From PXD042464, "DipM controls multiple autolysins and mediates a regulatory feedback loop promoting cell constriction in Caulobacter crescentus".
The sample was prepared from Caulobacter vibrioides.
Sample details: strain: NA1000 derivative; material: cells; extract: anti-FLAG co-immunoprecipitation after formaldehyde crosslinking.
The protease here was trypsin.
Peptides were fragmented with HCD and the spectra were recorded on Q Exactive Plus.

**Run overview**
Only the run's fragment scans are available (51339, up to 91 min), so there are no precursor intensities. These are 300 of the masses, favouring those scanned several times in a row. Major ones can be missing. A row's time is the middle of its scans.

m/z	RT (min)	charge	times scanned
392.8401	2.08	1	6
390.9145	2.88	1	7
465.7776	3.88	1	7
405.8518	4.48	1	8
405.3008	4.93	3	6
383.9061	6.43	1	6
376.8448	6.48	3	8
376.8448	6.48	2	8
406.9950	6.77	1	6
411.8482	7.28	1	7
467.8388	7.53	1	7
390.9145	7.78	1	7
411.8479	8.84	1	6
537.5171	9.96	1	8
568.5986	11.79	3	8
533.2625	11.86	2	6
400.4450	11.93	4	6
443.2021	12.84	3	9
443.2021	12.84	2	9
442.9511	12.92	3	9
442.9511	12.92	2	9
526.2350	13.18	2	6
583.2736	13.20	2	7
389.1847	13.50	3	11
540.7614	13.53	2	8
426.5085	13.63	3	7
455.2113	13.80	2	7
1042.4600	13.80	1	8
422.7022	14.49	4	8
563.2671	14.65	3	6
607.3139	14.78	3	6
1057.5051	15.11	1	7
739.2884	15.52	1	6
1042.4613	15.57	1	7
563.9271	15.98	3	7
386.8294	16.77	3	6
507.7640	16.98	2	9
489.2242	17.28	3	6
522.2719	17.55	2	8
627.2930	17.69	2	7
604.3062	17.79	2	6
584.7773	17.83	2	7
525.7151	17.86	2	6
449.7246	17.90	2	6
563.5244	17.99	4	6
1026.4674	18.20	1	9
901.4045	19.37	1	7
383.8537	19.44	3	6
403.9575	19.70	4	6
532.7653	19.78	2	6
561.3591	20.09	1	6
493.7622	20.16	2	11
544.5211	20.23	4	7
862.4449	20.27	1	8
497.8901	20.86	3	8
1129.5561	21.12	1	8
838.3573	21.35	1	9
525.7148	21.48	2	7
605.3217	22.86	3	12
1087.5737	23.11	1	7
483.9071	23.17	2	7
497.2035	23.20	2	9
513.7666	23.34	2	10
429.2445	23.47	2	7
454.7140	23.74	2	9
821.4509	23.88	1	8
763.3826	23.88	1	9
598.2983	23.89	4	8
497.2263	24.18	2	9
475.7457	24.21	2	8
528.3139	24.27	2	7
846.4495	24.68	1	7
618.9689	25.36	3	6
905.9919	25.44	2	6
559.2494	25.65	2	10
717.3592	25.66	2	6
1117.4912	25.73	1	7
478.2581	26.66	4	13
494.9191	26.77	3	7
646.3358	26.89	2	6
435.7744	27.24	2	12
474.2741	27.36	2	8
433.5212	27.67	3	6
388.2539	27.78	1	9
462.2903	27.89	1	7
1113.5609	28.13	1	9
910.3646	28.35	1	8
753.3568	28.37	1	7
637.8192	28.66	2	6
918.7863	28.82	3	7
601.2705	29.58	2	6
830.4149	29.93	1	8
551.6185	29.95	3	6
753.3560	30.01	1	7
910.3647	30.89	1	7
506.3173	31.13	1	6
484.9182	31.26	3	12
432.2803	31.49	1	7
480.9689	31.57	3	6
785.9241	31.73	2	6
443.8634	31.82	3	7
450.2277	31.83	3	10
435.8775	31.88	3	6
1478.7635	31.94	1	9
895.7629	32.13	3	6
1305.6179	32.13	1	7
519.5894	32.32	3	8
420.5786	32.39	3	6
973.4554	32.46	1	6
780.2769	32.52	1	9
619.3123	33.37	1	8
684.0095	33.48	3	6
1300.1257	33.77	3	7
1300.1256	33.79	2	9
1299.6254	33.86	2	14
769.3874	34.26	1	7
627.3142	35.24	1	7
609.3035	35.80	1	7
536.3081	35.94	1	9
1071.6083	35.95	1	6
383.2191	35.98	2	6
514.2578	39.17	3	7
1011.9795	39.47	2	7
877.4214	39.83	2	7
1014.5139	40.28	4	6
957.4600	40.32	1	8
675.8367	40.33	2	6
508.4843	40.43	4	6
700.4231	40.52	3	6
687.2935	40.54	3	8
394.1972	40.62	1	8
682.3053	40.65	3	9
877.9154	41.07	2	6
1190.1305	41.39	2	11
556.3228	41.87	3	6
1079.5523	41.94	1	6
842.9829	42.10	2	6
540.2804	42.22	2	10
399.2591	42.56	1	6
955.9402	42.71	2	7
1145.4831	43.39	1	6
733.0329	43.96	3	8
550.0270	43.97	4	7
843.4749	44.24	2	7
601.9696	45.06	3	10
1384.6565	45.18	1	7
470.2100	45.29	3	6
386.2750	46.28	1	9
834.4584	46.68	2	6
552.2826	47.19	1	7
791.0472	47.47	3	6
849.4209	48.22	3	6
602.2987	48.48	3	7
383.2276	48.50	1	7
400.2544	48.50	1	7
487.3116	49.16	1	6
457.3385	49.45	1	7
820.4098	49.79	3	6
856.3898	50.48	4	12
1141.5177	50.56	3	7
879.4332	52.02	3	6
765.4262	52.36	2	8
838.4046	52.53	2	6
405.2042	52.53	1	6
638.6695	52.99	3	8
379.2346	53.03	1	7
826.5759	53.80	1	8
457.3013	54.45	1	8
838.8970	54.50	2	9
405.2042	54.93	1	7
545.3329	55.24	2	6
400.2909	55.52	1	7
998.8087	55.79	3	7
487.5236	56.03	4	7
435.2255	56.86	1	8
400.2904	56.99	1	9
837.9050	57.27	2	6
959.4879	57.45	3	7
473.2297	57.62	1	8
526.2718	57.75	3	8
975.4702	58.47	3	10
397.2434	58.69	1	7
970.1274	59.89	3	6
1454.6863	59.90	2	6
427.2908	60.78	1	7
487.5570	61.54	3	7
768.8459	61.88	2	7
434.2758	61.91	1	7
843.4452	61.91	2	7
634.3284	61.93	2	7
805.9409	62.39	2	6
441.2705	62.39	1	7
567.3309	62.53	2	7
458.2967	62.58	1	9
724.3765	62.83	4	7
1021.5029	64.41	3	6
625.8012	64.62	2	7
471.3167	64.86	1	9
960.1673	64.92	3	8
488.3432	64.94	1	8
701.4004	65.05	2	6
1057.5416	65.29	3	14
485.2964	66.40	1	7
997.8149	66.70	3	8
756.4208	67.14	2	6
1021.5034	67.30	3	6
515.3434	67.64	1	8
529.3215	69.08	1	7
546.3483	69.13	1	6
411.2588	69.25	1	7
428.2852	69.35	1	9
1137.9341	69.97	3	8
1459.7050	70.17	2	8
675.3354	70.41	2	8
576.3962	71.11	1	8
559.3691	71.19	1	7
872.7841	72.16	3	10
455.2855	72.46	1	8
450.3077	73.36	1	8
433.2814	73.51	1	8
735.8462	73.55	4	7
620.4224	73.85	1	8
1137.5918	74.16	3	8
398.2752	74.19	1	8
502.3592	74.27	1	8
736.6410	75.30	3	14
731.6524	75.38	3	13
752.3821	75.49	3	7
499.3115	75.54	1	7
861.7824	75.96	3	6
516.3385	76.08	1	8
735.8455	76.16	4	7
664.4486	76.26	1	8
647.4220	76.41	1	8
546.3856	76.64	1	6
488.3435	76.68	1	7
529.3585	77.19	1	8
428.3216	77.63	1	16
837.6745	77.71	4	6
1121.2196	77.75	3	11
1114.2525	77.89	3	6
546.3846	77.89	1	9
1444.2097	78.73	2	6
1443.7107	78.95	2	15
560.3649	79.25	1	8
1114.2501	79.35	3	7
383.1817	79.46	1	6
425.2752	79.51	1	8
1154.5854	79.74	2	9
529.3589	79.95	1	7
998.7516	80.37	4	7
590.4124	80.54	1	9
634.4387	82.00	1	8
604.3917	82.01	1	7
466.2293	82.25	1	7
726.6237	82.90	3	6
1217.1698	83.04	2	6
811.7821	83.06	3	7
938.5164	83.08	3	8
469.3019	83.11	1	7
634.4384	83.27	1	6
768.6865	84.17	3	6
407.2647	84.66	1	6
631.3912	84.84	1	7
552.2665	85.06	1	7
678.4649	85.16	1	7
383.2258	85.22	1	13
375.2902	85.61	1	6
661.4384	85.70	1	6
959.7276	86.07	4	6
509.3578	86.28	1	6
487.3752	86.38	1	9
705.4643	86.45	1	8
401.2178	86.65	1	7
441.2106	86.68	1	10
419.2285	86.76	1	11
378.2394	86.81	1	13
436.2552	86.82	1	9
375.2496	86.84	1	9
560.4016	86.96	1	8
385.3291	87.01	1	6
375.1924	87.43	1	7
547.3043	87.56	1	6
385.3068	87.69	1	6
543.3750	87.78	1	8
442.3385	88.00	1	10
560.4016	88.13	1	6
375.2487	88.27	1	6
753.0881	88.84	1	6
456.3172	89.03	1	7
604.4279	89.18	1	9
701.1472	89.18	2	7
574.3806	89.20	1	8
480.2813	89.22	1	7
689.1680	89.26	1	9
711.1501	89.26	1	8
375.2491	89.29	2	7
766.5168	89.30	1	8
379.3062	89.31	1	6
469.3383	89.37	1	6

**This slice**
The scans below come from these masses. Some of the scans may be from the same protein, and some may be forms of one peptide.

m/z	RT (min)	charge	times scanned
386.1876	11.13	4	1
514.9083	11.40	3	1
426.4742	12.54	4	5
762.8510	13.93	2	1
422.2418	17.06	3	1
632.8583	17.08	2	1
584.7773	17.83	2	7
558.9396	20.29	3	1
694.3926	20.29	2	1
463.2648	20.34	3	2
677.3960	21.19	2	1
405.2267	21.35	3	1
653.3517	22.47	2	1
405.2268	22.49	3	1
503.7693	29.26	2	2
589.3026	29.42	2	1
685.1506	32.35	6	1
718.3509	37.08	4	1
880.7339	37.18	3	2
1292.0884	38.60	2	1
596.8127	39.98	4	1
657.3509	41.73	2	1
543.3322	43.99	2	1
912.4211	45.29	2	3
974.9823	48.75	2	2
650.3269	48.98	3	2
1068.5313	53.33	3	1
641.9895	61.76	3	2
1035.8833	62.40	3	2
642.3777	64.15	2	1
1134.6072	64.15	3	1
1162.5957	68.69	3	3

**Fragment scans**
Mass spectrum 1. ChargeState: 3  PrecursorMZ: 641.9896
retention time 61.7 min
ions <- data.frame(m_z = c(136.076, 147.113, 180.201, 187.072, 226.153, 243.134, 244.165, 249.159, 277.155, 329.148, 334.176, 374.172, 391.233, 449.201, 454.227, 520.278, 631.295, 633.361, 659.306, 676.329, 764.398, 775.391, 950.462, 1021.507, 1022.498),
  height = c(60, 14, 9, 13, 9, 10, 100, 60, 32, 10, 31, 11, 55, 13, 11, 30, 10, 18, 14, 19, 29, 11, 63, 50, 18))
Interpreted peaks: 147.113 [y1 +K], 244.165 [y2 +P], 391.233 [y3 +F], 520.278 [y4 +E], 633.361 [y5 +L], 764.398 [y6 +M], 950.462 [y8 +GE], 1021.507 [y9 +A], 277.155 [b2 +IY], 334.176 [b3 +G], 676.329 [b6 +LDN], 775.391 [b7 +V], 226.153 [y2-H2O], 659.306 [b6-NH3], 249.159 [a2], 187.072 [internal GE], 243.134 [internal LE], 329.148 [internal DNV], 374.172 [internal EML], 449.201 [internal YGLD], 136.076 [imm(Y)]
Proposed peptides:
- IYGLDNVQAGEMLEFPK, probability 99%
Protein: ATP synthase subunit alpha (atpA, B8H5I2)

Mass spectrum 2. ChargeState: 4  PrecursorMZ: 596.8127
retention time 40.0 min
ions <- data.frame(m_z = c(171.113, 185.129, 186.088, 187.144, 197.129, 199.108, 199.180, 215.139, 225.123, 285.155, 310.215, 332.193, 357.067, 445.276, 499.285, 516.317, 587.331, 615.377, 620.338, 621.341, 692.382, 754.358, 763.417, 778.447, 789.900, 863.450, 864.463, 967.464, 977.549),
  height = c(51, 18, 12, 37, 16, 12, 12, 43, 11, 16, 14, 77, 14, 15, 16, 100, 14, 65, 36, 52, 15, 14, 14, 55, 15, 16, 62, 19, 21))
Interpreted peaks: 332.193 [y3 +GQK], 445.276 [y4 +I], 516.317 [y5 +A], 615.377 [y6 +V], 778.447 [y7 +Y], 171.113 [b2 +AV], 285.155 [b3 +N], 754.358 [b14^2], 499.285 [y5-NH3], 185.129 [internal AI], 186.088 [internal NA]
Proposed peptides:
- AVNAGKDESAKLYC[+57.0215]VYVAIGQK, probability 90%
Protein: ATP synthase subunit alpha (atpA, B8H5I2)

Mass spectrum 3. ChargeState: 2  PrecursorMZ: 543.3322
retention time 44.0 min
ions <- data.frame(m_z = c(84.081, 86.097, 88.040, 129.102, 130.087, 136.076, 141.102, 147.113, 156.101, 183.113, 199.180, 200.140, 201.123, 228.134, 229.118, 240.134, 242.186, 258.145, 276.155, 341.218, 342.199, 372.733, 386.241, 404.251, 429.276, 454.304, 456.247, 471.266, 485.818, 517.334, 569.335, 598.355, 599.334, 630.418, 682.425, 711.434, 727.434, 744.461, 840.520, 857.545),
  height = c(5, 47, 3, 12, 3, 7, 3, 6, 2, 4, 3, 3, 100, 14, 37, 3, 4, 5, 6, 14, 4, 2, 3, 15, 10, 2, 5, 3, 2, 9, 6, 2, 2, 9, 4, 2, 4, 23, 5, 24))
Interpreted peaks: 147.113 [y1 +K], 276.155 [y2 +E], 404.251 [y3 +K], 517.334 [y4 +I], 630.418 [y5 +L], 744.461 [y6 +N], 372.733 [y6^2], 857.545 [y7 +L], 429.276 [y7^2], 485.818 [y8^2 +I], 229.118 [b2 +DI], 342.199 [b3 +L], 456.247 [b4 +N], 569.335 [b5 +L], 129.102 [y1-H2O], 130.087 [y1-NH3], 258.145 [y2-H2O], 386.241 [y3-H2O], 727.434 [y6-NH3], 840.520 [y7-NH3], 88.040 [a1], 201.123 [a2], 200.140 [internal LN-CO], 228.134 [internal LN], 242.186 [internal IK], 341.218 [internal ILN], 454.304 [internal ILNL], 84.081 [imm(K-NH3)], 86.097 [imm(L/I)]
Proposed peptides:
- DILNLIKEK, probability 99%
Protein: Glutamine synthetase (glnA, A0A0H3C9D7)

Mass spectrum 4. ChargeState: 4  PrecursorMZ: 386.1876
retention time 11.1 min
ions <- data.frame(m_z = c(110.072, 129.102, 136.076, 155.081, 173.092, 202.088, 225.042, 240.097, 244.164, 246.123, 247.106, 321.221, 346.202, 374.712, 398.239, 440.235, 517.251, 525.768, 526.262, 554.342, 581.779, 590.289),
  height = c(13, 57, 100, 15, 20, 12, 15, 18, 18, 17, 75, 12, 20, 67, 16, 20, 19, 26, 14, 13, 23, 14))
Interpreted peaks: 244.164 [y2 +PK], 398.239 [y4 +PG], 554.342 [y5 +R], 346.202 [y6^2 +H], 374.712 [y7^2 +G], 440.235 [y8^2 +M], 525.768 [y10^2 +GN], 590.289 [y11^2 +E], 129.102 [y1-H2O], 517.251 [y10-NH3^2], 581.779 [y11-NH3^2], 155.081 [internal PG], 110.072 [imm(H)], 136.076 [imm(Y)]
Proposed peptides:
- QYAEGNMGHRPGPK, probability 99%
Protein: Glutamine synthetase (glnA, A0A0H3C9D7)

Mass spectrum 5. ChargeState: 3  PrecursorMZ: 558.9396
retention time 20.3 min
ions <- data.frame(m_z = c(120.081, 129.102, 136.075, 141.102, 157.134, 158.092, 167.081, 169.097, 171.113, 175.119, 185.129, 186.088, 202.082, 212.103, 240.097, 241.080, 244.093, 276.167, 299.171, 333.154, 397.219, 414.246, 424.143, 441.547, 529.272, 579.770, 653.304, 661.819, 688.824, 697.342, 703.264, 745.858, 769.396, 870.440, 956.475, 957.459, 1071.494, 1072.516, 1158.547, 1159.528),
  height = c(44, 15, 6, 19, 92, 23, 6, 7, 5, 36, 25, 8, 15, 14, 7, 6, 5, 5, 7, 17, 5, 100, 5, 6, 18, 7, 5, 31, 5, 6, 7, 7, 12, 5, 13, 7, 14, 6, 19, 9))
Interpreted peaks: 175.119 [y1 +R], 769.396 [y6], 870.440 [y7 +T], 957.459 [y8 +S], 1071.494 [y9 +N], 1158.547 [y10 +S], 579.770 [y10^2], 653.304 [y11^2 +F], 688.824 [y12^2 +A], 745.858 [y13^2 +N], 185.129 [b2 +AI], 299.171 [b3 +N], 158.092 [y1-NH3], 157.134 [a2], 186.088 [internal NA], 202.082 [internal SN], 333.154 [internal NAF], 120.081 [imm(F)], 136.075 [imm(Y)]
Proposed peptides:
- AINAFSNSTTN[+0.9840]SYKR, probability 80%
- AINAFSN[+0.9840]STTNSYKR, probability 10%
The peaks do not settle the modification site.
Protein: Glutamine synthetase (glnA, A0A0H3C9D7)

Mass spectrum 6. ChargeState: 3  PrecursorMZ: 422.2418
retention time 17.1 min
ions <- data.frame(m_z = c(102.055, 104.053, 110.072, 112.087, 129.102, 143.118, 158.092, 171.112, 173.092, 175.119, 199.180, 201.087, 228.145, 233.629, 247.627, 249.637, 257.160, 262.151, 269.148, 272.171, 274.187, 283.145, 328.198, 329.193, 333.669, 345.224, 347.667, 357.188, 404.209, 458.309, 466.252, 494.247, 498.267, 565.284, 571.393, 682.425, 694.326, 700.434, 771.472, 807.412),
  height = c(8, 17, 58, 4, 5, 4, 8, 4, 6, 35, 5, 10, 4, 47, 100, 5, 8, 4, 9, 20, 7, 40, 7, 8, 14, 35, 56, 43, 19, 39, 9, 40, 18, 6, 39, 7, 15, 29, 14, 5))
Interpreted peaks: 175.119 [y1 +R], 274.187 [y2 +V], 345.224 [y3 +A], 458.309 [y4 +I], 571.393 [y5 +L], 700.434 [y6 +E], 771.472 [y7 +A], 228.145 [b2 +RA], 357.188 [b3 +E], 494.247 [b4 +H], 247.627 [b4^2], 565.284 [b5 +A], 283.145 [b5^2], 694.326 [b6 +E], 347.667 [b6^2], 807.412 [b7 +L], 404.209 [b7^2], 158.092 [y1-NH3], 257.160 [y2-NH3], 328.198 [y3-NH3], 682.425 [y6-H2O], 329.193 [a3], 466.252 [a4], 143.118 [internal AV-CO], 171.112 [internal AV], 173.092 [internal AE-CO], 201.087 [internal AE], 102.055 [imm(E)], 110.072 [imm(H)], 112.087 [imm(R-NH3)]
Proposed peptides:
- RAEHAELIAVR, probability 99%
Protein: Intermediate filament-like cell shape determinant creS (creS, A0A0H3CD98)

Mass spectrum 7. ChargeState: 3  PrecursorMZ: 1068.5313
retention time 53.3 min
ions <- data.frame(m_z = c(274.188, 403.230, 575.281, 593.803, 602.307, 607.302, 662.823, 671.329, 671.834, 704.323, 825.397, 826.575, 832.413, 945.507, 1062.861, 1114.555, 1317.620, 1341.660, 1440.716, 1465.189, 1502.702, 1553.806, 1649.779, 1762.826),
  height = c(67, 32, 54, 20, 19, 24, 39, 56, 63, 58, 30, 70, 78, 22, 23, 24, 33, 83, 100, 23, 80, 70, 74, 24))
Interpreted peaks: 274.188 [y2 +VR], 403.230 [y3 +E], 575.281 [y5 +GD], 704.323 [y6 +E], 832.413 [y7 +K], 945.507 [y8 +I], 1317.620 [y11 +DQE], 1502.702 [y13 +GQ], 1649.779 [y14 +F], 825.397 [y14^2], 1762.826 [y15 +I], 607.302 [b11^2], 1341.660 [b13 +GA], 671.329 [b13^2], 1440.716 [b14 +V], 1553.806 [b15 +I], 1465.189 [b27^2], 662.823 [b13-NH3^2], 671.834 [b13^2 isotope]
Proposed peptides:
- GMALNLERDNVGAVIFGQDQEIKEGDEVR via the M+1 peak, probability 90%
Protein: ATP synthase subunit alpha (atpA, B8H5I2)

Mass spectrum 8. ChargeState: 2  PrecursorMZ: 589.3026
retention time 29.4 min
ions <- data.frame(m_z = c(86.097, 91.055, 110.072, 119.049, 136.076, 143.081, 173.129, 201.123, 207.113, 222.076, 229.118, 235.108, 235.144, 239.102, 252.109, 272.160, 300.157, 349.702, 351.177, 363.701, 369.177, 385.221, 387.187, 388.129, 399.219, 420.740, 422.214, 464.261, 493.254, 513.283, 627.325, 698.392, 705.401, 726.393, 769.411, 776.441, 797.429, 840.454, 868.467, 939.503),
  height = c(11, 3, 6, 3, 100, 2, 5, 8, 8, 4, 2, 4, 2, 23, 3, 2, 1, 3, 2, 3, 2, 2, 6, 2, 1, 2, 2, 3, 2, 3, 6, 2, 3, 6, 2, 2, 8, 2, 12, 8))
Interpreted peaks: 239.102 [y2 +YG], 513.283 [b4], 627.325 [b5 +N], 726.393 [b6 +V], 363.701 [b6^2], 797.429 [b7 +A], 399.219 [b7^2], 868.467 [b8 +A], 939.503 [b9 +A], 235.144 [a2], 143.081 [internal AA], 207.113 [internal AY-CO], 235.108 [internal AY], 252.109 [internal HN], 351.177 [internal HNV], 422.214 [internal HNVA], 464.261 [internal VIHN], 86.097 [imm(L/I)], 110.072 [imm(H)], 136.076 [imm(Y)]
Proposed peptides:
- YVIHNVAAAYG, probability 99%
Protein: Glutamine synthetase (glnA, A0A0H3C9D7)

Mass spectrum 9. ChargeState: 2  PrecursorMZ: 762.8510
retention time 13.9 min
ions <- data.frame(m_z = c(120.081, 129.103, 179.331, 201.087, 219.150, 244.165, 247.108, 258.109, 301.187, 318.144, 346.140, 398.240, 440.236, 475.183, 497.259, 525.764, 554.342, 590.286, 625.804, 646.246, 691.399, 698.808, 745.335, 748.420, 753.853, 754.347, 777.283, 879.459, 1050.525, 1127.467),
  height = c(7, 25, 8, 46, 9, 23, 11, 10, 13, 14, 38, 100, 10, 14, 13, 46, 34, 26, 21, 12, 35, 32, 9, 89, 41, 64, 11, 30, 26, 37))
Compared with scan 4, the neutral mass is about 17.03 Da lighter. Recurring here: scan 4's y2, y4, y5, y8^2, y10^2 and y11^2.
Interpreted peaks: 244.165 [y2 +PK], 301.187 [y3 +G], 398.240 [y4 +P], 554.342 [y5 +R], 691.399 [y6 +H], 748.420 [y7 +G], 879.459 [y8 +M], 440.236 [y8^2], 497.259 [y9^2 +N], 1050.525 [y10 +G], 525.764 [y10^2], 590.286 [y11^2 +E], 625.804 [y12^2 +A], 346.140 [b3 +[-17.0265]-QYA], 475.183 [b4 +E], 646.246 [b6 +GN], 777.283 [b7 +M], 1127.467 [b10 +GHR], 129.103 [y1-H2O], 247.108 [a2], 318.144 [a3], 753.853 [precursor-H2O^2], 754.347 [precursor-NH3^2], 201.087 [internal AE], 258.109 [internal AEG]
Proposed peptides:
- [-17.0265]-QYAEGNMGHRPGPK, probability 99%
Protein: Glutamine synthetase (glnA, A0A0H3C9D7)

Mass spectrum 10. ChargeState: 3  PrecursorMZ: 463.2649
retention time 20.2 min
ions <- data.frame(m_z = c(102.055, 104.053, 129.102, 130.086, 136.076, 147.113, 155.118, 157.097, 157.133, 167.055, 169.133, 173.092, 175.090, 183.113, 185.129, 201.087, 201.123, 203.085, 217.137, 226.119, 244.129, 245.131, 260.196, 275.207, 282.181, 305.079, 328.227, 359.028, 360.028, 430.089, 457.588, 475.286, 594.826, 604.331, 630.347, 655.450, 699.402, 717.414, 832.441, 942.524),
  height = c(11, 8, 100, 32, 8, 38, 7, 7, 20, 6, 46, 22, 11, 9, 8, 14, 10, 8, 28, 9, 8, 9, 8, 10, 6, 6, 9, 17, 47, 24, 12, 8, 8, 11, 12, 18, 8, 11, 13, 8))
Interpreted peaks: 147.113 [y1 +K], 260.196 [y2 +L], 475.286 [y4 +NT], 604.331 [y5 +E], 717.414 [y6 +L], 832.441 [y7 +D], 594.826 [y10^2 +LDK], 630.347 [y11^2 +A], 129.102 [y1-H2O], 130.086 [y1-NH3], 699.402 [y6-H2O], 942.524 [y8-H2O], 183.113 [b2-NH3], 457.588 [precursor-NH3^3], 102.055 [imm(E)]
Proposed peptides:
- KALDKDLENTLK, probability 99%
Protein: ATP synthase subunit alpha (atpA, B8H5I2)

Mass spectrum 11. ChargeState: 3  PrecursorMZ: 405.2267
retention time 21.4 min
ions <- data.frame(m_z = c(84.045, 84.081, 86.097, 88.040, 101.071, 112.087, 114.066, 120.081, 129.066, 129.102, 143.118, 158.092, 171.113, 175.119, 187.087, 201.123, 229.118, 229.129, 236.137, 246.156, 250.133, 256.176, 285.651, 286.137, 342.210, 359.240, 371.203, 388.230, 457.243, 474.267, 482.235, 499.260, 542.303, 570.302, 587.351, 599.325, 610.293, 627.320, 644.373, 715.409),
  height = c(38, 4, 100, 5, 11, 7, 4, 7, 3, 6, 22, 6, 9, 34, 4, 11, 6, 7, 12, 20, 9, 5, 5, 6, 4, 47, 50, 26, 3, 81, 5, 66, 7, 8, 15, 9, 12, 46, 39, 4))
Interpreted peaks: 175.119 [y1 +R], 246.156 [y2 +A], 359.240 [y3 +L], 474.267 [y4 +D], 587.351 [y5 +L], 644.373 [y6 +G], 715.409 [y7 +A], 256.176 [b2 +RV], 371.203 [b3 +D], 499.260 [b4 +Q], 250.133 [b4^2], 570.302 [b5 +A], 285.651 [b5^2], 627.320 [b6 +G], 158.092 [y1-NH3], 229.129 [y2-NH3], 342.210 [y3-NH3], 457.243 [y4-NH3], 482.235 [b4-NH3], 610.293 [b6-NH3], 542.303 [a5], 599.325 [a6], 129.066 [internal AG], 143.118 [internal GL-CO], 171.113 [internal GL], 201.123 [internal LD-CO], 229.118 [internal LD], 84.045 [imm(Q-NH3)], 86.097 [imm(L/I)], 88.040 [imm(D)], 101.071 [imm(Q)], 112.087 [imm(R-NH3)]
Proposed peptides:
- RVDQAGLDLAR, probability 99%
Protein: Intermediate filament-like cell shape determinant creS (creS, A0A0H3CD98)

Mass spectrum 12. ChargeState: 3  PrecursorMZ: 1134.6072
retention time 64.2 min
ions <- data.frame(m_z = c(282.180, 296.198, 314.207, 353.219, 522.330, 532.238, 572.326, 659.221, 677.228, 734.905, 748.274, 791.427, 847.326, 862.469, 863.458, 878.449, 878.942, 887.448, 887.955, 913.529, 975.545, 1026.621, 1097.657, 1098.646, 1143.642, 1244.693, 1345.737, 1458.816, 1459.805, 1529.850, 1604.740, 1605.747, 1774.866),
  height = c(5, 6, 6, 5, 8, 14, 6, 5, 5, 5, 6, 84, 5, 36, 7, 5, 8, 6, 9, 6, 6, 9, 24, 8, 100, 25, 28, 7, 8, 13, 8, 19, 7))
Interpreted peaks: 522.330 [y4], 791.427 [y7 +PGD], 862.469 [y8 +A], 975.545 [y9 +L], 1143.642 [y11 +PA], 572.326 [y11^2], 1244.693 [y12 +T], 1345.737 [y13 +T], 1458.816 [y14 +L], 1529.850 [y15 +A], 314.207 [b3 +LSI], 913.529 [b9], 1026.621 [b10 +L], 1097.657 [b11 +A], 887.448 [b19^2], 296.198 [b3-H2O], 734.905 [b16-H2O^2], 878.449 [b19-H2O^2], 878.942 [b19-NH3^2], 282.180 [internal PAL], 353.219 [internal PALA], 532.238 [internal PGDYV], 887.955 [b19^2 isotope]
Proposed peptides:
- LSILSGDKVLASGSSADGDVALTTPALAPGDYVLK, probability 90%
Protein: Uncharacterized protein (CCNA_00636, A0A0H3C692)

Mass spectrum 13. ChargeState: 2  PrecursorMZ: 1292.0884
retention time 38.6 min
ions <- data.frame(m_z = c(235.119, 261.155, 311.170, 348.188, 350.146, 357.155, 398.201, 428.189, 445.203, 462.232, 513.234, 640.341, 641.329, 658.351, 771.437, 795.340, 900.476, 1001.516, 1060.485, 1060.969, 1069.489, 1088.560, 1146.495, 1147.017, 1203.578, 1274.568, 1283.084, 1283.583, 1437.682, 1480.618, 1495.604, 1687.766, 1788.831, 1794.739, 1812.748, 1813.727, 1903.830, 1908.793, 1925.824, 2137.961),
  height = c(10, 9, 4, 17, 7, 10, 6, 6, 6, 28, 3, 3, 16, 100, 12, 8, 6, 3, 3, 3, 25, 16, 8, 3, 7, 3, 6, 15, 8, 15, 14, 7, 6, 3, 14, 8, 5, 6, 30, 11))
Interpreted peaks: 261.155 [y2 +NK], 348.188 [y3 +S], 462.232 [y4 +N], 658.351 [y6 +PV], 771.437 [y7 +L], 900.476 [y8 +E], 1001.516 [y9 +T], 1088.560 [y10 +S], 1203.578 [y11 +D], 1437.682 [y13 +SF], 1687.766 [y15 +SY], 1788.831 [y16 +T], 1903.830 [y17 +D], 2137.961 [y19 +PH], 1069.489 [y19^2], 795.340 [b7], 1146.495 [b10 +TSY], 1495.604 [b13 +SFD], 1812.748 [b16 +STE], 1925.824 [b17 +L], 445.203 [y4-NH3], 640.341 [y6-H2O], 641.329 [y6-NH3], 1060.485 [y19-H2O^2], 1060.969 [y19-NH3^2], 1147.017 [y21-NH3^2], 357.155 [b3-H2O], 428.189 [b4-H2O], 1794.739 [b16-H2O], 1283.084 [precursor-H2O^2], 1283.583 [precursor-NH3^2], 235.119 [internal PH], 311.170 [internal PVN], 350.146 [internal PHD], 398.201 [internal PVNS]
Proposed peptides:
- WSTAPHDTSYSFDSTELPVNSNK, probability 99%
Protein: Glutamine synthetase (glnA, A0A0H3C9D7)

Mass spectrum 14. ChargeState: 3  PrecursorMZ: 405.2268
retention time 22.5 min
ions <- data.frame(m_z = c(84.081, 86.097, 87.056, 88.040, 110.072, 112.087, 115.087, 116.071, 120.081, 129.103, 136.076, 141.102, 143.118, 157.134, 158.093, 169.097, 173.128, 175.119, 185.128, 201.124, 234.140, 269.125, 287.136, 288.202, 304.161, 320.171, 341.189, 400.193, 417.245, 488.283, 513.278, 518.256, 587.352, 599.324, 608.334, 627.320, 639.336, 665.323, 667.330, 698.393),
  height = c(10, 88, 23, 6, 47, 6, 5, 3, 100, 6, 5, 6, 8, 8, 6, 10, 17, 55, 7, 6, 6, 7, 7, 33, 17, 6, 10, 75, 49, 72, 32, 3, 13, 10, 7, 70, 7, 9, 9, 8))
Interpreted peaks: 175.119 [y1 +R], 304.161 [y2 +E], 417.245 [y3 +L], 488.283 [y4 +A], 587.352 [y5 +V], 400.193 [b4], 513.278 [b5 +L], 627.320 [b6 +N], 158.093 [y1-NH3], 287.136 [y2-NH3], 599.324 [a6], 157.134 [internal AL-CO], 185.128 [internal AL], 86.097 [imm(L/I)], 87.056 [imm(N)], 88.040 [imm(D)], 112.087 [imm(R-NH3)]
Proposed peptides:
- RAGDLNVALER, probability 99%
Protein: Intermediate filament-like cell shape determinant creS (creS, A0A0H3CD98)

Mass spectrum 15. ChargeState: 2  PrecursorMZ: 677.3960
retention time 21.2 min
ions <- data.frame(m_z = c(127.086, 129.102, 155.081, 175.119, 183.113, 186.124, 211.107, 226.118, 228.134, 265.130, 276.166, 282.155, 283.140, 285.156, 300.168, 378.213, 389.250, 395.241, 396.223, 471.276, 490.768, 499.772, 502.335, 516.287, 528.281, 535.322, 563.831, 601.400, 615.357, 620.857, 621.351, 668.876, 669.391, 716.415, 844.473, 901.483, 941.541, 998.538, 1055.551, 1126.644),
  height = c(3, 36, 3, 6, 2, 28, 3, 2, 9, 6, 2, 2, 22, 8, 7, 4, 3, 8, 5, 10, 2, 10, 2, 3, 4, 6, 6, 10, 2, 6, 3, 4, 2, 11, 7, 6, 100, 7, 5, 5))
Interpreted peaks: 175.119 [y1 +R], 276.166 [y2 +T], 389.250 [y3 +I], 502.335 [y4 +I], 601.400 [y5 +V], 941.541 [y8 +PQD], 471.276 [y8^2], 535.322 [y9^2 +K], 1126.644 [y10 +G], 563.831 [y10^2], 620.857 [y11^2 +N], 228.134 [b2 +IN], 285.156 [b3 +G], 211.107 [b2-NH3], 395.241 [b4-H2O], 396.223 [b4-NH3], 668.876 [precursor-NH3^2], 186.124 [internal GK], 226.118 [internal PQ], 300.168 [internal NGK]
Proposed peptides:
- INGKPQDVIITR, probability 99%
Protein: Uncharacterized protein (CCNA_00636, A0A0H3C692)
Likely interfering peptide: ADIGPGGATVVNQR (2+), giving 516.287 [y4], 615.357 [y5], 901.483 [y9], 998.538 [y10]

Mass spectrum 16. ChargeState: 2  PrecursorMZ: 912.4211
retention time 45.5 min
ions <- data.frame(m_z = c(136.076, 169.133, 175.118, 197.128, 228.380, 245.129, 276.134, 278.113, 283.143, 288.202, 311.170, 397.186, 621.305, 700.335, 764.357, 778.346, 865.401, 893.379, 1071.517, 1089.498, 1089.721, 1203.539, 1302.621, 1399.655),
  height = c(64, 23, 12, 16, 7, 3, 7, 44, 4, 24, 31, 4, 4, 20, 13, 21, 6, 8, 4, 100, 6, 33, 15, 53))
Interpreted peaks: 175.118 [y1 +R], 288.202 [y2 +L], 778.346 [y6], 893.379 [y7 +D], 1089.498 [y9 +PV], 1203.539 [y10 +N], 1302.621 [y11 +V], 1399.655 [y12 +P], 700.335 [y12^2], 278.113 [b3 +GGY], 621.305 [b6 +FPV], 169.133 [internal PV-CO], 197.128 [internal PV], 245.129 [internal FP], 311.170 [internal PVN], 136.076 [imm(Y)]
Proposed peptides:
- GGYFPVNPVDSC[+57.0215]QDLR, probability 99%
Protein: Glutamine synthetase (glnA, A0A0H3C9D7)

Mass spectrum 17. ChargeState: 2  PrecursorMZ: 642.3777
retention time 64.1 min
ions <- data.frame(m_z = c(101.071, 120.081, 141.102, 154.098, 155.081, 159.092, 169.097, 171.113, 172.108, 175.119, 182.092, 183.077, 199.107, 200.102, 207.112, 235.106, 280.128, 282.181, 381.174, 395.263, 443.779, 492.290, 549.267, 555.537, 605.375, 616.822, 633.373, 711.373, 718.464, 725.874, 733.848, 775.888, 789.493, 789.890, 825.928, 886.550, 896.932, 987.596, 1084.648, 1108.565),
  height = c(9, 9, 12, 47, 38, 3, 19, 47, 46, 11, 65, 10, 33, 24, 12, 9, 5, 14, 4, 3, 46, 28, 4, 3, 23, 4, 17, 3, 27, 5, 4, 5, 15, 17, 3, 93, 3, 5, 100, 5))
Interpreted peaks: 175.119 [y1 +R], 492.290 [y4 +GFL], 605.375 [y5 +L], 718.464 [y6 +L], 789.493 [y7 +A], 886.550 [y8 +P], 443.779 [y8^2], 987.596 [y9 +T], 1084.648 [y10 +P], 200.102 [b2 +QA], 182.092 [b2-H2O], 183.077 [b2-NH3], 280.128 [b3-NH3], 381.174 [b4-NH3], 549.267 [b6-NH3], 101.071 [a1], 172.108 [a2], 633.373 [precursor-H2O^2], 141.102 [internal AP-CO], 169.097 [internal AP], 171.113 [internal LG], 199.107 [internal PT], 282.181 [internal PAL], 395.263 [internal PALL], 120.081 [imm(F)]
Proposed peptides:
- QAPTPALLGFLR, probability 99%
Protein: DUF2059 domain-containing protein (CCNA_02944, A0A0H3CB21)

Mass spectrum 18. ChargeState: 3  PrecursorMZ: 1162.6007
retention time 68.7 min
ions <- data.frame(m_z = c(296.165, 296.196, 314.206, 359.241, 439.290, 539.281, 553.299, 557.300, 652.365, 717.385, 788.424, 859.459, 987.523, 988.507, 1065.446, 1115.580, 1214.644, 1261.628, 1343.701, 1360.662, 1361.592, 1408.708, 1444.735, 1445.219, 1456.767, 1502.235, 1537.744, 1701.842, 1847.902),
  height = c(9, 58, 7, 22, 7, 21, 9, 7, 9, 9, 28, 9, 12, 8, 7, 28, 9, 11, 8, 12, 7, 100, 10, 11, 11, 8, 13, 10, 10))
Interpreted peaks: 359.241 [y3 +LAR], 717.385 [y7], 788.424 [y8 +A], 859.459 [y9 +A], 987.523 [y10 +Q], 1115.580 [y11 +Q], 1214.644 [y12 +V], 1343.701 [y13 +E], 1456.767 [y14 +L], 1847.902 [y17 +FED], 1408.708 [y26^2], 314.206 [b3 +ITV], 296.196 [b3-H2O], 652.365 [b7-H2O]
Proposed peptides:
- ITVVADAPPTPAEFKTFEDLEVQQAATAADLAR, probability 90%
Protein: Uncharacterized protein (CCNA_00636, A0A0H3C692)

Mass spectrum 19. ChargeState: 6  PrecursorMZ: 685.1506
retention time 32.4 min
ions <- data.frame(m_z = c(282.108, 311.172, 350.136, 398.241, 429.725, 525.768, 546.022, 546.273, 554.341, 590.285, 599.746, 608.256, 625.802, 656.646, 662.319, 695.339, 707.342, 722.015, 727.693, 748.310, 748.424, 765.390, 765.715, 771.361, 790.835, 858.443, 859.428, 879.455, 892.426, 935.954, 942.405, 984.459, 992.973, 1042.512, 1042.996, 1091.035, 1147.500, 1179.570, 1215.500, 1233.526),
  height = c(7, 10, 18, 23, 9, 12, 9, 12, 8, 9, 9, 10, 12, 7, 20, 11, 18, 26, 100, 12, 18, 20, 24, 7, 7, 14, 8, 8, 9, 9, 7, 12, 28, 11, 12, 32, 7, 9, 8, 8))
Relative to scan 4, the neutral mass is about 2564.14 Da heavier. Shared peaks include that scan's y4, y5, y10^2 and y11^2.
Interpreted peaks: 398.241 [y4], 554.341 [y5 +R], 748.424 [y7 +GH], 879.455 [y8 +M], 525.768 [y10^2 +GN], 1179.570 [y11 +E], 590.285 [y11^2], 625.802 [y12^2 +A], 707.342 [y13^2 +Y], 771.361 [y14^2 +Q], 892.426 [y16^2 +NK], 935.954 [y17^2 +S], 992.973 [y18^2 +N], 662.319 [y18^3], 1042.512 [y19^2 +V], 695.339 [y19^3], 1091.035 [y20^2 +P], 727.693 [y20^3], 765.390 [y21^3 +L], 1233.526 [b11], 748.310 [b13^2 +FD], 984.459 [y18-NH3^2], 1215.500 [b11-H2O], 608.256 [b11-H2O^2], 311.172 [internal PVN], 350.136 [internal SFD]
Proposed peptides:
- WSTAPHDTSYSFDSTELPVNSNKQYAEGNMGHRPGPK, probability 90%
Protein: Glutamine synthetase (glnA, A0A0H3C9D7)

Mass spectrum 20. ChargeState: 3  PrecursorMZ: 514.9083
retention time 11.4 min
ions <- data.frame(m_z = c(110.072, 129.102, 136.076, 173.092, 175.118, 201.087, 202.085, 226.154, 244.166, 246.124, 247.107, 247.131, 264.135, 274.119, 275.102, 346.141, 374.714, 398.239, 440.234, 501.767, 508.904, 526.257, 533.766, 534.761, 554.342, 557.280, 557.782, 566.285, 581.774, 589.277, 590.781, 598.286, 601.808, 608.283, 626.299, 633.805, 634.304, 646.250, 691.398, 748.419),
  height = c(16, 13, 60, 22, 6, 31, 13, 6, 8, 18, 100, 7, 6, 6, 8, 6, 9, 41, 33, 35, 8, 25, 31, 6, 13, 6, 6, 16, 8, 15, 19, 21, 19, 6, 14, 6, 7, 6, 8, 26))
Compared with scan 4, this peptide measures about 0.98 Da heavier. The peaks in common include scan 4's y2, y4, y5, y7^2 and y8^2. Shifted by that mass, divided by the ion's charge: scan 4's y10^2 to 526.257, y11^2 to 590.781.
Interpreted peaks: 244.166 [y2 +PK], 398.239 [y4 +PG], 554.342 [y5 +R], 691.398 [y6 +H], 748.419 [y7 +G], 374.714 [y7^2], 440.234 [y8^2 +M], 526.257 [y10^2 +GN[+0.9840]], 590.781 [y11^2 +E], 626.299 [y12^2 +A], 129.102 [y1-H2O], 226.154 [y2-H2O], 581.774 [y11-H2O^2], 274.119 [b2-H2O], 275.102 [b2-NH3], 346.141 [b3-NH3], 646.250 [b6-H2O], 264.135 [a2], 508.904 [precursor-H2O^3], 173.092 [internal AE-CO], 201.087 [internal AE], 110.072 [imm(H)], 136.076 [imm(Y)]
Proposed peptides:
- QYAEGN[+0.9840]MGHRPGPK, probability 98%
Protein: Glutamine synthetase (glnA, A0A0H3C9D7)

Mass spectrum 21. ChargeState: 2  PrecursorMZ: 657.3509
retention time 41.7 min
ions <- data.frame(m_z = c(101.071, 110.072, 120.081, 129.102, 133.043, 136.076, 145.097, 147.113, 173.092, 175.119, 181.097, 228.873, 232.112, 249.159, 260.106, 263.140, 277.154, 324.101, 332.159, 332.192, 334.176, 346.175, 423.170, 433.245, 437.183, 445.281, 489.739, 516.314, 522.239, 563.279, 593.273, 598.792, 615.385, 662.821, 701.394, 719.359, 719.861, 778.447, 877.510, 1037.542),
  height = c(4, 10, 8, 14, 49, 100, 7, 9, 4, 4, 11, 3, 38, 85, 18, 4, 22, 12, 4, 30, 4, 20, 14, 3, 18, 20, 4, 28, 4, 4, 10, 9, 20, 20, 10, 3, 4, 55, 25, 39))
Compared with scan 2, the neutral mass is about 1070.53 Da lighter. Shared peaks include scan 2's y3, y4, y5, y6 and y7.
Interpreted peaks: 147.113 [y1 +K], 332.192 [y3 +GQ], 445.281 [y4 +I], 516.314 [y5 +A], 615.385 [y6 +V], 778.447 [y7 +Y], 877.510 [y8 +V], 1037.542 [y9 +C[+57.0215]], 277.154 [b2 +LY], 437.183 [b3 +C[+57.0215]], 129.102 [y1-H2O], 249.159 [a2], 232.112 [internal C[+57.0215]V-CO], 260.106 [internal C[+57.0215]V], 263.140 [internal VY], 324.101 [internal YC[+57.0215]], 334.176 [internal YVA], 423.170 [internal YC[+57.0215]V], 433.245 [internal VYVA], 522.239 [internal C[+57.0215]VYV], 101.071 [imm(Q)], 133.043 [imm(C(cam))], 136.076 [imm(Y)]
Proposed peptides:
- LYC[+57.0215]VYVAIGQK, probability 99%
Protein: ATP synthase subunit alpha (atpA, B8H5I2)

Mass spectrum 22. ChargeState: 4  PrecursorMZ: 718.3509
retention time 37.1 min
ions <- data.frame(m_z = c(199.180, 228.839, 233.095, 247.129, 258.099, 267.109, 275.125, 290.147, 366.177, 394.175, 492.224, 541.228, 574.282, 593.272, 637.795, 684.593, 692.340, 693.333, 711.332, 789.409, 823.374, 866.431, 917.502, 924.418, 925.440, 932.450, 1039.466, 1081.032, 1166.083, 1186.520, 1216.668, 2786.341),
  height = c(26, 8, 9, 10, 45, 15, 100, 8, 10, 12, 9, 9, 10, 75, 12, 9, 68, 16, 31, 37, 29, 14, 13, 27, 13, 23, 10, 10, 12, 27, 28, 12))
Interpreted peaks: 290.147 [y2 +DR], 492.224 [y4 +MA], 593.272 [y5 +T], 692.340 [y6 +V], 823.374 [y7 +M], 924.418 [y8 +T], 1039.466 [y9 +D], 1186.520 [y10 +F], 932.450 [y16^2], 275.125 [b2 +HH], 541.228 [b4 +HE], 711.332 [b6 +VA], 394.175 [b3-H2O], 1081.032 [b19-H2O^2], 247.129 [a2], 233.095 [internal TM], 267.109 [internal HE], 366.177 [internal HEV]
Proposed peptides:
- HHHEVAPAQHELGLKFDTMVTMADR, probability 99%
Protein: Glutamine synthetase (glnA, A0A0H3C9D7)

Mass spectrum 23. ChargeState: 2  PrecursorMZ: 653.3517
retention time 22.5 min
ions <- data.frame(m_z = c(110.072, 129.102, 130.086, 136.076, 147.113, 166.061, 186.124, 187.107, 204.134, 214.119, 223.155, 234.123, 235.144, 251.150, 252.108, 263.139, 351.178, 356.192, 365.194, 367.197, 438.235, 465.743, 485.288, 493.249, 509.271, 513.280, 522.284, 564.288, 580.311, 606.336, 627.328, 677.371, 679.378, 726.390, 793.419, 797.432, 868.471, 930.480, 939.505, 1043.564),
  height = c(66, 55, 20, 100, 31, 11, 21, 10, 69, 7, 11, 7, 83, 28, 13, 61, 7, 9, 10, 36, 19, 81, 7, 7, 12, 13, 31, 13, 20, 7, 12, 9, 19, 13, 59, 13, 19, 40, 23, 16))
Against scan 8, the neutral mass is about 128.10 Da heavier. Recurring here: scan 8's b4, b5, b6, b7, b8 and b9. Shifted by that mass: scan 8's y2 to 367.197 (y3 here).
Interpreted peaks: 147.113 [y1 +K], 204.134 [y2 +G], 367.197 [y3 +Y], 438.235 [y4 +A], 509.271 [y5 +A], 580.311 [y6 +A], 679.378 [y7 +V], 793.419 [y8 +N], 930.480 [y9 +H], 465.743 [y9^2], 1043.564 [y10 +I], 522.284 [y10^2], 263.139 [b2 +YV], 513.280 [b4 +IH], 627.328 [b5 +N], 726.390 [b6 +V], 797.432 [b7 +A], 868.471 [b8 +A], 939.505 [b9 +A], 129.102 [y1-H2O], 130.086 [y1-NH3], 186.124 [y2-H2O], 187.107 [y2-NH3], 235.144 [a2], 485.288 [a4], 214.119 [internal NV], 223.155 [internal IH-CO], 251.150 [internal IH], 252.108 [internal HN], 351.178 [internal HNV], 356.192 [internal NVAA], 365.194 [internal IHN], 110.072 [imm(H)], 136.076 [imm(Y)]
Proposed peptides:
- YVIHNVAAAYGK, probability 99%
Protein: Glutamine synthetase (glnA, A0A0H3C9D7)

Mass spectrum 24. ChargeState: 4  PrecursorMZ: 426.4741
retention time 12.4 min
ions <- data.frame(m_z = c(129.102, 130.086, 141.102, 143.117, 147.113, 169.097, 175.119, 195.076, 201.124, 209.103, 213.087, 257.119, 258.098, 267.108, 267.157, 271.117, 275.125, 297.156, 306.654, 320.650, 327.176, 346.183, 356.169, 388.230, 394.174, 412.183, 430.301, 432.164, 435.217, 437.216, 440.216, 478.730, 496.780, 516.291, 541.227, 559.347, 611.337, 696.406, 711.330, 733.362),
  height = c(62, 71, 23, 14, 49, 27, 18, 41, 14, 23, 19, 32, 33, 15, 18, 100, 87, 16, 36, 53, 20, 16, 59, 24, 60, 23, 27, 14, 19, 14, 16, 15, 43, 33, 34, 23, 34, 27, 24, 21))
Compared with scan 22, the neutral mass is about 1167.51 Da lighter. The peaks in common include scan 22's b2, b4 and b6.
Interpreted peaks: 147.113 [y1 +K], 430.301 [y4 +LGL], 559.347 [y5 +E], 696.406 [y6 +H], 496.780 [y9^2 +PAQ], 388.230 [y11^3 +VA], 275.125 [b2 +HH], 412.183 [b3 +H], 541.227 [b4 +E], 271.117 [b4^2], 320.650 [b5^2 +V], 711.330 [b6 +A], 356.169 [b6^2], 440.216 [b8^2 +PA], 129.102 [y1-H2O], 130.086 [y1-NH3], 257.119 [b2-H2O], 394.174 [b3-H2O], 141.102 [internal AP-CO], 169.097 [internal AP], 267.108 [internal HE], 297.156 [internal PAQ], 437.216 [internal HEVA]
Proposed peptides:
- HHHEVAPAQHELGLK, probability 99%
Protein: Glutamine synthetase (glnA, A0A0H3C9D7)

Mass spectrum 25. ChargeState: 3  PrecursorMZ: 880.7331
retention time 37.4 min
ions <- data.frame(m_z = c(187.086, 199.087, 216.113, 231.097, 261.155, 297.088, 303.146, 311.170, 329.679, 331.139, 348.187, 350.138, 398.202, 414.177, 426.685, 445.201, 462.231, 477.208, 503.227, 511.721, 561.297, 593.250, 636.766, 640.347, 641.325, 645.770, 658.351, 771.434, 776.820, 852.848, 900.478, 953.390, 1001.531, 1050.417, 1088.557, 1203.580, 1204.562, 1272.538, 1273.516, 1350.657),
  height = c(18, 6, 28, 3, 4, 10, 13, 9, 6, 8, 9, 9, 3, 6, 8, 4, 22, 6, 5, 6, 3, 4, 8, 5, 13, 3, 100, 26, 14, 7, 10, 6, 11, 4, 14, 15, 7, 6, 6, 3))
Compared with scan 13, this peptide measures about 57.02 Da heavier. Shared peaks include that scan's y3, y4, y6, y7, y8, y9, y10 and y11.
Interpreted peaks: 261.155 [y2 +NK], 348.187 [y3 +S], 462.231 [y4 +N], 561.297 [y5 +V], 658.351 [y6 +P], 329.679 [y6^2], 771.434 [y7 +L], 900.478 [y8 +E], 1001.531 [y9 +T], 1088.557 [y10 +S], 1203.580 [y11 +D], 1350.657 [y12 +F], 331.139 [b2 +[+57.0215]-WS], 503.227 [b4 +TA], 426.685 [b7^2 +PHD], 477.208 [b8^2 +T], 645.770 [b11^2 +SYS], 776.820 [b13^2 +FD], 445.201 [y4-NH3], 640.347 [y6-H2O], 641.325 [y6-NH3], 414.177 [b3-H2O], 511.721 [b9-H2O^2], 593.250 [b10-H2O^2], 1272.538 [b11-H2O], 636.766 [b11-H2O^2], 216.113 [a1], 303.146 [a2], 231.097 [internal TE], 311.170 [internal PVN], 398.202 [internal PVNS]
Proposed peptides:
- [+57.0215]-WSTAPHDTSYSFDSTELPVNSNK, probability 65%
Protein: Glutamine synthetase (glnA, A0A0H3C9D7), if the peptide is right

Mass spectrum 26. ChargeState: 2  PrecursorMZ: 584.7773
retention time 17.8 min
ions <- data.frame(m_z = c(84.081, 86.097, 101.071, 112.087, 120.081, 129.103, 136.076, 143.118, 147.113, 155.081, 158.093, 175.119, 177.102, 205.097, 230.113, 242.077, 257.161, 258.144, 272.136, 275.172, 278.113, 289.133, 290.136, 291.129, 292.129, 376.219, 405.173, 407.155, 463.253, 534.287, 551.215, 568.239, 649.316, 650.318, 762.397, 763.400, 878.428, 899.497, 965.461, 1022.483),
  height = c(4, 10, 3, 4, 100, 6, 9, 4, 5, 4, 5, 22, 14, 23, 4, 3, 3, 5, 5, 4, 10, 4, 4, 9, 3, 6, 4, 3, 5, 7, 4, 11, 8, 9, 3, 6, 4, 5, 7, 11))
Interpreted peaks: 147.113 [y1 +K], 275.172 [y2 +Q], 376.219 [y3 +T], 463.253 [y4 +S], 534.287 [y5 +A], 649.316 [y6 +D], 762.397 [y7 +L], 205.097 [b2 +FG], 292.129 [b3 +S], 407.155 [b4 +D], 129.103 [y1-H2O], 257.161 [y2-H2O], 258.144 [y2-NH3], 177.102 [a2], 230.113 [internal TQ], 84.081 [imm(K-NH3)], 86.097 [imm(L/I)], 101.071 [imm(Q)], 120.081 [imm(F)]
Proposed peptides:
- FGSDLDASTQK, probability 99%
Protein: ATP synthase subunit alpha (atpA, B8H5I2)

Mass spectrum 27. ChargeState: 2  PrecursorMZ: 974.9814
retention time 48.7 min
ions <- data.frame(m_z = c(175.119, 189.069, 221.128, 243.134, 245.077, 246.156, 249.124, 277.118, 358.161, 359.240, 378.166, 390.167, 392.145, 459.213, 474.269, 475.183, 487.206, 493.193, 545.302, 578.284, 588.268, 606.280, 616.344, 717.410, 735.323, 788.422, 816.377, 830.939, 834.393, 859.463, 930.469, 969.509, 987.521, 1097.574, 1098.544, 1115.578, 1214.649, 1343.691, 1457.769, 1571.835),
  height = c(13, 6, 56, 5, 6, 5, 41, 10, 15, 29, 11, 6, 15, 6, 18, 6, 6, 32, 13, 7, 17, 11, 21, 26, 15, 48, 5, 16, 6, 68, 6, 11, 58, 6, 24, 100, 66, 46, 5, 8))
Relative to scan 18, this peptide measures about 1536.83 Da lighter. Shared peaks include that scan's y3, y8, y9, y10, y11, y12 and y13.
Interpreted peaks: 175.119 [y1 +R], 246.156 [y2 +A], 359.240 [y3 +L], 474.269 [y4 +D], 545.302 [y5 +A], 616.344 [y6 +A], 788.422 [y8 +AT], 859.463 [y9 +A], 987.521 [y10 +Q], 1115.578 [y11 +Q], 1214.649 [y12 +V], 1343.691 [y13 +E], 249.124 [b2 +TF], 378.166 [b3 +E], 493.193 [b4 +D], 606.280 [b5 +L], 735.323 [b6 +E], 834.393 [b7 +V], 969.509 [y10-H2O], 1097.574 [y11-H2O], 1098.544 [y11-NH3], 475.183 [b4-H2O], 588.268 [b5-H2O], 816.377 [b7-H2O], 221.128 [a2], 578.284 [a5], 243.134 [internal LE], 245.077 [internal ED], 277.118 [internal FE], 358.161 [internal EDL], 392.145 [internal FED], 487.206 [internal EDLE]
Proposed peptides:
- TFEDLEVQQAATAADLAR, probability 99%
Protein: Uncharacterized protein (CCNA_00636, A0A0H3C692)

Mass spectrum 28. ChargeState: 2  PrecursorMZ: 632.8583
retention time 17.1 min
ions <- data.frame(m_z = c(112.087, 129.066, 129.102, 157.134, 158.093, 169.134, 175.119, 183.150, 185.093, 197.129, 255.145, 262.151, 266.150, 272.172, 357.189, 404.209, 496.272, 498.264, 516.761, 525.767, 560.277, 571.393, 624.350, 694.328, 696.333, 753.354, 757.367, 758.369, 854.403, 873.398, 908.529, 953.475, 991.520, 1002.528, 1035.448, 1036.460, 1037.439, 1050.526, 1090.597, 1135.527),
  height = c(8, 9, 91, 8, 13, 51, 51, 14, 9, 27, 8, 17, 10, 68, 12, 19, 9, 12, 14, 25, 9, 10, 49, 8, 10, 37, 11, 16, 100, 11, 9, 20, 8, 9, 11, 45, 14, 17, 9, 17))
Same neutral mass as scan 6, at another charge and at about the same time. Recurring here: that scan's b3, b6, b7^2, y1 and y5.
Interpreted peaks: 175.119 [y1 +R], 571.393 [y5], 908.529 [y8 +HAE], 357.189 [b3 +RAE], 694.328 [b6 +HAE], 404.209 [b7^2 +L], 991.520 [b9 +IA], 496.272 [b9^2], 1090.597 [b10 +V], 158.093 [y1-NH3], 624.350 [precursor-NH3^2], 112.087 [imm(R-NH3)]
Proposed peptides:
- RAEHAELIAVR, probability 99%
Protein: Intermediate filament-like cell shape determinant creS (creS, A0A0H3CD98)
Likely interfering peptide: GASPVTGSMTTTR (2+), giving 129.066 [b2], 696.333 [y6], 753.354 [y7], 854.403 [y8], 953.475 [y9], 1050.526 [y10]

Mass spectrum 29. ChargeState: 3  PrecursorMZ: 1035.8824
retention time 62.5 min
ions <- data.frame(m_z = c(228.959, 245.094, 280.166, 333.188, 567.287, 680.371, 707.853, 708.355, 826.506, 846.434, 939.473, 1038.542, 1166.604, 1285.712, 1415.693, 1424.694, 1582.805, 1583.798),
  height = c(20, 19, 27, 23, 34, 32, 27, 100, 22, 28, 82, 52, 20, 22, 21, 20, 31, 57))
Interpreted peaks: 333.188 [y3 +GTR], 567.287 [y5 +YA], 680.371 [y6 +I], 939.473 [y8 +C[+57.0215]V], 1038.542 [y9 +V], 1166.604 [y10 +Q], 1424.694 [y12 +EE], 826.506 [b7], 1285.712 [b11]
Proposed peptides:
- LTELLKQPQYAPLSVEEQVC[+57.0215]VIYAGTR, probability 90%
Protein: ATP synthase subunit alpha (atpA, B8H5I2)

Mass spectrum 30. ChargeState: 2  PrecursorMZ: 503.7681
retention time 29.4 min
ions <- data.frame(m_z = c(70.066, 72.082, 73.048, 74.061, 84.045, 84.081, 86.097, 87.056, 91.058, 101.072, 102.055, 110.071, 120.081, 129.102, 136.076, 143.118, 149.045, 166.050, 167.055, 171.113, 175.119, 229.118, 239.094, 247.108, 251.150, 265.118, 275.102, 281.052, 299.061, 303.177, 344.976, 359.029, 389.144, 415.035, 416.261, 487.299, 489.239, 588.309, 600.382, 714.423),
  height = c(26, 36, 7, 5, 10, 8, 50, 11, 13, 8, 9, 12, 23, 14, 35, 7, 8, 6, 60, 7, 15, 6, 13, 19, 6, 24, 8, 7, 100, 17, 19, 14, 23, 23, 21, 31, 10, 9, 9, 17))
Interpreted peaks: 175.119 [y1 +R], 303.177 [y3 +GA], 416.261 [y4 +L], 487.299 [y5 +A], 600.382 [y6 +L], 714.423 [y7 +N], 275.102 [b2-H2O], 389.144 [b3-H2O], 102.055 [a1], 265.118 [a2], 84.045 [imm(E-H2O)], 86.097 [imm(L/I)], 87.056 [imm(N)], 136.076 [imm(Y)]
Proposed peptides:
- EYNLALGAR, probability 99%
Protein: Peptidoglycan-associated lipoprotein (pal, A0A0H3CC28)

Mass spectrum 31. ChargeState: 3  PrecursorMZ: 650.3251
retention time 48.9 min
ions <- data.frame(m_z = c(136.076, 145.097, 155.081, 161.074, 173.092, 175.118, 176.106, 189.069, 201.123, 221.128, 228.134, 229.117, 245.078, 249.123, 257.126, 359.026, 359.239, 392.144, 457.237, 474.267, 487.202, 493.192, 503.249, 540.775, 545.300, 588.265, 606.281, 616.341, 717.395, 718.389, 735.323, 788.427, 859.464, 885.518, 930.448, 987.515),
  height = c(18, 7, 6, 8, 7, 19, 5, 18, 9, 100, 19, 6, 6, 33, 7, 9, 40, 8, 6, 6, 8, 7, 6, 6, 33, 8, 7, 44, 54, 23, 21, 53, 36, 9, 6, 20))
The same neutral mass as scan 27, in a different charge state and at about the same time. Shared peaks include scan 27's y1, y3, y4, y5, y6, y8, y9 and y10.
Interpreted peaks: 175.118 [y1 +R], 359.239 [y3 +LA], 474.267 [y4 +D], 545.300 [y5 +A], 616.341 [y6 +A], 717.395 [y7 +T], 788.427 [y8 +A], 859.464 [y9 +A], 987.515 [y10 +Q], 249.123 [b2 +TF], 493.192 [b4 +ED], 606.281 [b5 +L], 735.323 [b6 +E], 457.237 [y4-NH3], 588.265 [b5-H2O], 221.128 [a2], 145.097 [internal AT-CO], 155.081 [internal AT-H2O], 173.092 [internal AT], 201.123 [internal DL-CO], 228.134 [internal VQ], 229.117 [internal DL], 245.078 [internal ED], 257.126 [internal QQ], 392.144 [internal FED], 487.202 [internal EDLE]
Proposed peptides:
- TFEDLEVQQAATAADLAR, probability 99%
Protein: Uncharacterized protein (CCNA_00636, A0A0H3C692)

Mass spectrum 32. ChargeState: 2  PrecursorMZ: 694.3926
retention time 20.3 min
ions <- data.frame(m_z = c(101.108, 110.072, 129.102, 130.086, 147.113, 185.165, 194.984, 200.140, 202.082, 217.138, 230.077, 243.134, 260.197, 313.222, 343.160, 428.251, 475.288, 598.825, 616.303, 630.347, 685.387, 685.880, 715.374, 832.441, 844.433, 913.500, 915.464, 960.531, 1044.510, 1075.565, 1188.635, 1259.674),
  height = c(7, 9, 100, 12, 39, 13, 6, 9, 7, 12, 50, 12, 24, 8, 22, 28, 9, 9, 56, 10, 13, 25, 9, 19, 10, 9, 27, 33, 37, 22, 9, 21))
The same neutral mass as scan 10, in a different charge state and at about the same time. Shared peaks include scan 10's y1, y2, y4, y7 and y11^2.
Interpreted peaks: 147.113 [y1 +K], 260.197 [y2 +L], 475.288 [y4 +NT], 832.441 [y7 +DLE], 960.531 [y8 +K], 1075.565 [y9 +D], 1259.674 [y11 +AL], 630.347 [y11^2], 200.140 [b2 +KA], 313.222 [b3 +L], 428.251 [b4 +D], 913.500 [b8], 129.102 [y1-H2O], 130.086 [y1-NH3], 101.108 [a1], 685.387 [precursor-H2O^2], 685.880 [precursor-NH3^2], 243.134 [internal LE]
Proposed peptides:
- KALDKDLENTLK, probability 99%
Protein: ATP synthase subunit alpha (atpA, B8H5I2)

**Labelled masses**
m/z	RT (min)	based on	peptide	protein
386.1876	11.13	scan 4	QYAEGNMGHRPGPK	glnA
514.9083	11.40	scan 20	QYAEGN[+0.9840]MGHRPGPK	glnA
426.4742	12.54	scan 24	HHHEVAPAQHELGLK	glnA
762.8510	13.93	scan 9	[-17.0265]-QYAEGNMGHRPGPK	glnA
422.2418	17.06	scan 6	RAEHAELIAVR	creS
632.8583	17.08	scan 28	RAEHAELIAVR	creS
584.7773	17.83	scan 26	FGSDLDASTQK	atpA
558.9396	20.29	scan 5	AINAFSNSTTN[+0.9840]SYKR (site uncertain)	glnA
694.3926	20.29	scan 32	KALDKDLENTLK	atpA
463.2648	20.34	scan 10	KALDKDLENTLK	atpA
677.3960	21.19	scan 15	INGKPQDVIITR	Uncharacterized protein (A0A0H3C692)
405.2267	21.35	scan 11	RVDQAGLDLAR	creS
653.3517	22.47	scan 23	YVIHNVAAAYGK	glnA
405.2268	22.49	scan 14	RAGDLNVALER	creS
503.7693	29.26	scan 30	EYNLALGAR	pal
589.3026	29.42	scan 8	YVIHNVAAAYG	glnA
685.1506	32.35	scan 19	WSTAPHDTSYSFDSTELPVNSNKQYAEGNMGHRPGPK	glnA
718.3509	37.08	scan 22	HHHEVAPAQHELGLKFDTMVTMADR	glnA
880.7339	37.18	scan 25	[+57.0215]-WSTAPHDTSYSFDSTELPVNSNK (uncertain)	glnA, if the peptide is right
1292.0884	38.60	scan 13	WSTAPHDTSYSFDSTELPVNSNK	glnA
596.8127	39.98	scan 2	AVNAGKDESAKLYC[+57.0215]VYVAIGQK	atpA
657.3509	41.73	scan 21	LYC[+57.0215]VYVAIGQK	atpA
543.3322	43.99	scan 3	DILNLIKEK	glnA
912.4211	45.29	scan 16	GGYFPVNPVDSC[+57.0215]QDLR	glnA
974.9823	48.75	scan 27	TFEDLEVQQAATAADLAR	Uncharacterized protein (A0A0H3C692)
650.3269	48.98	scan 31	TFEDLEVQQAATAADLAR	Uncharacterized protein (A0A0H3C692)
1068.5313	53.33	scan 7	GMALNLERDNVGAVIFGQDQEIKEGDEVR via the M+1 peak	atpA
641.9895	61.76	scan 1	IYGLDNVQAGEMLEFPK	atpA
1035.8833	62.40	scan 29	LTELLKQPQYAPLSVEEQVC[+57.0215]VIYAGTR	atpA
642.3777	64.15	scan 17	QAPTPALLGFLR	DUF2059 domain-containing protein (A0A0H3CB21)
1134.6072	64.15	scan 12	LSILSGDKVLASGSSADGDVALTTPALAPGDYVLK	Uncharacterized protein (A0A0H3C692)
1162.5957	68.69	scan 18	ITVVADAPPTPAEFKTFEDLEVQQAATAADLAR	Uncharacterized protein (A0A0H3C692)

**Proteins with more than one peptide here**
- Scans 1, 2, 7, 10, 21, 26, 29 and 32: 7 peptides of ATP synthase subunit alpha (atpA, B8H5I2). These scans cover residues 41-57, 62-90, 189-210, 407-417, 425-451 and 488-499 of its 510 residues.
- Scans 3, 4, 5, 8, 9, 13, 16, 19, 20, 22, 23 and 24: 10 peptides of Glutamine synthetase (glnA, A0A0H3C9D7). These scans cover residues 6-14, 142-194, 211-235, 241-252 and 308-322 of its 469 residues. Scan 25 may belong here too.
- Scans 6, 11, 14 and 28: 3 peptides of Intermediate filament-like cell shape determinant creS (creS, A0A0H3CD98). These scans cover residues 81-91, 219-229 and 321-331 of its 457 residues.
- Scans 12, 15, 18, 27 and 31: 4 peptides of Uncharacterized protein (CCNA_00636, A0A0H3C692). These scans cover residues 35-46, 167-201 and 214-246 of its 283 residues.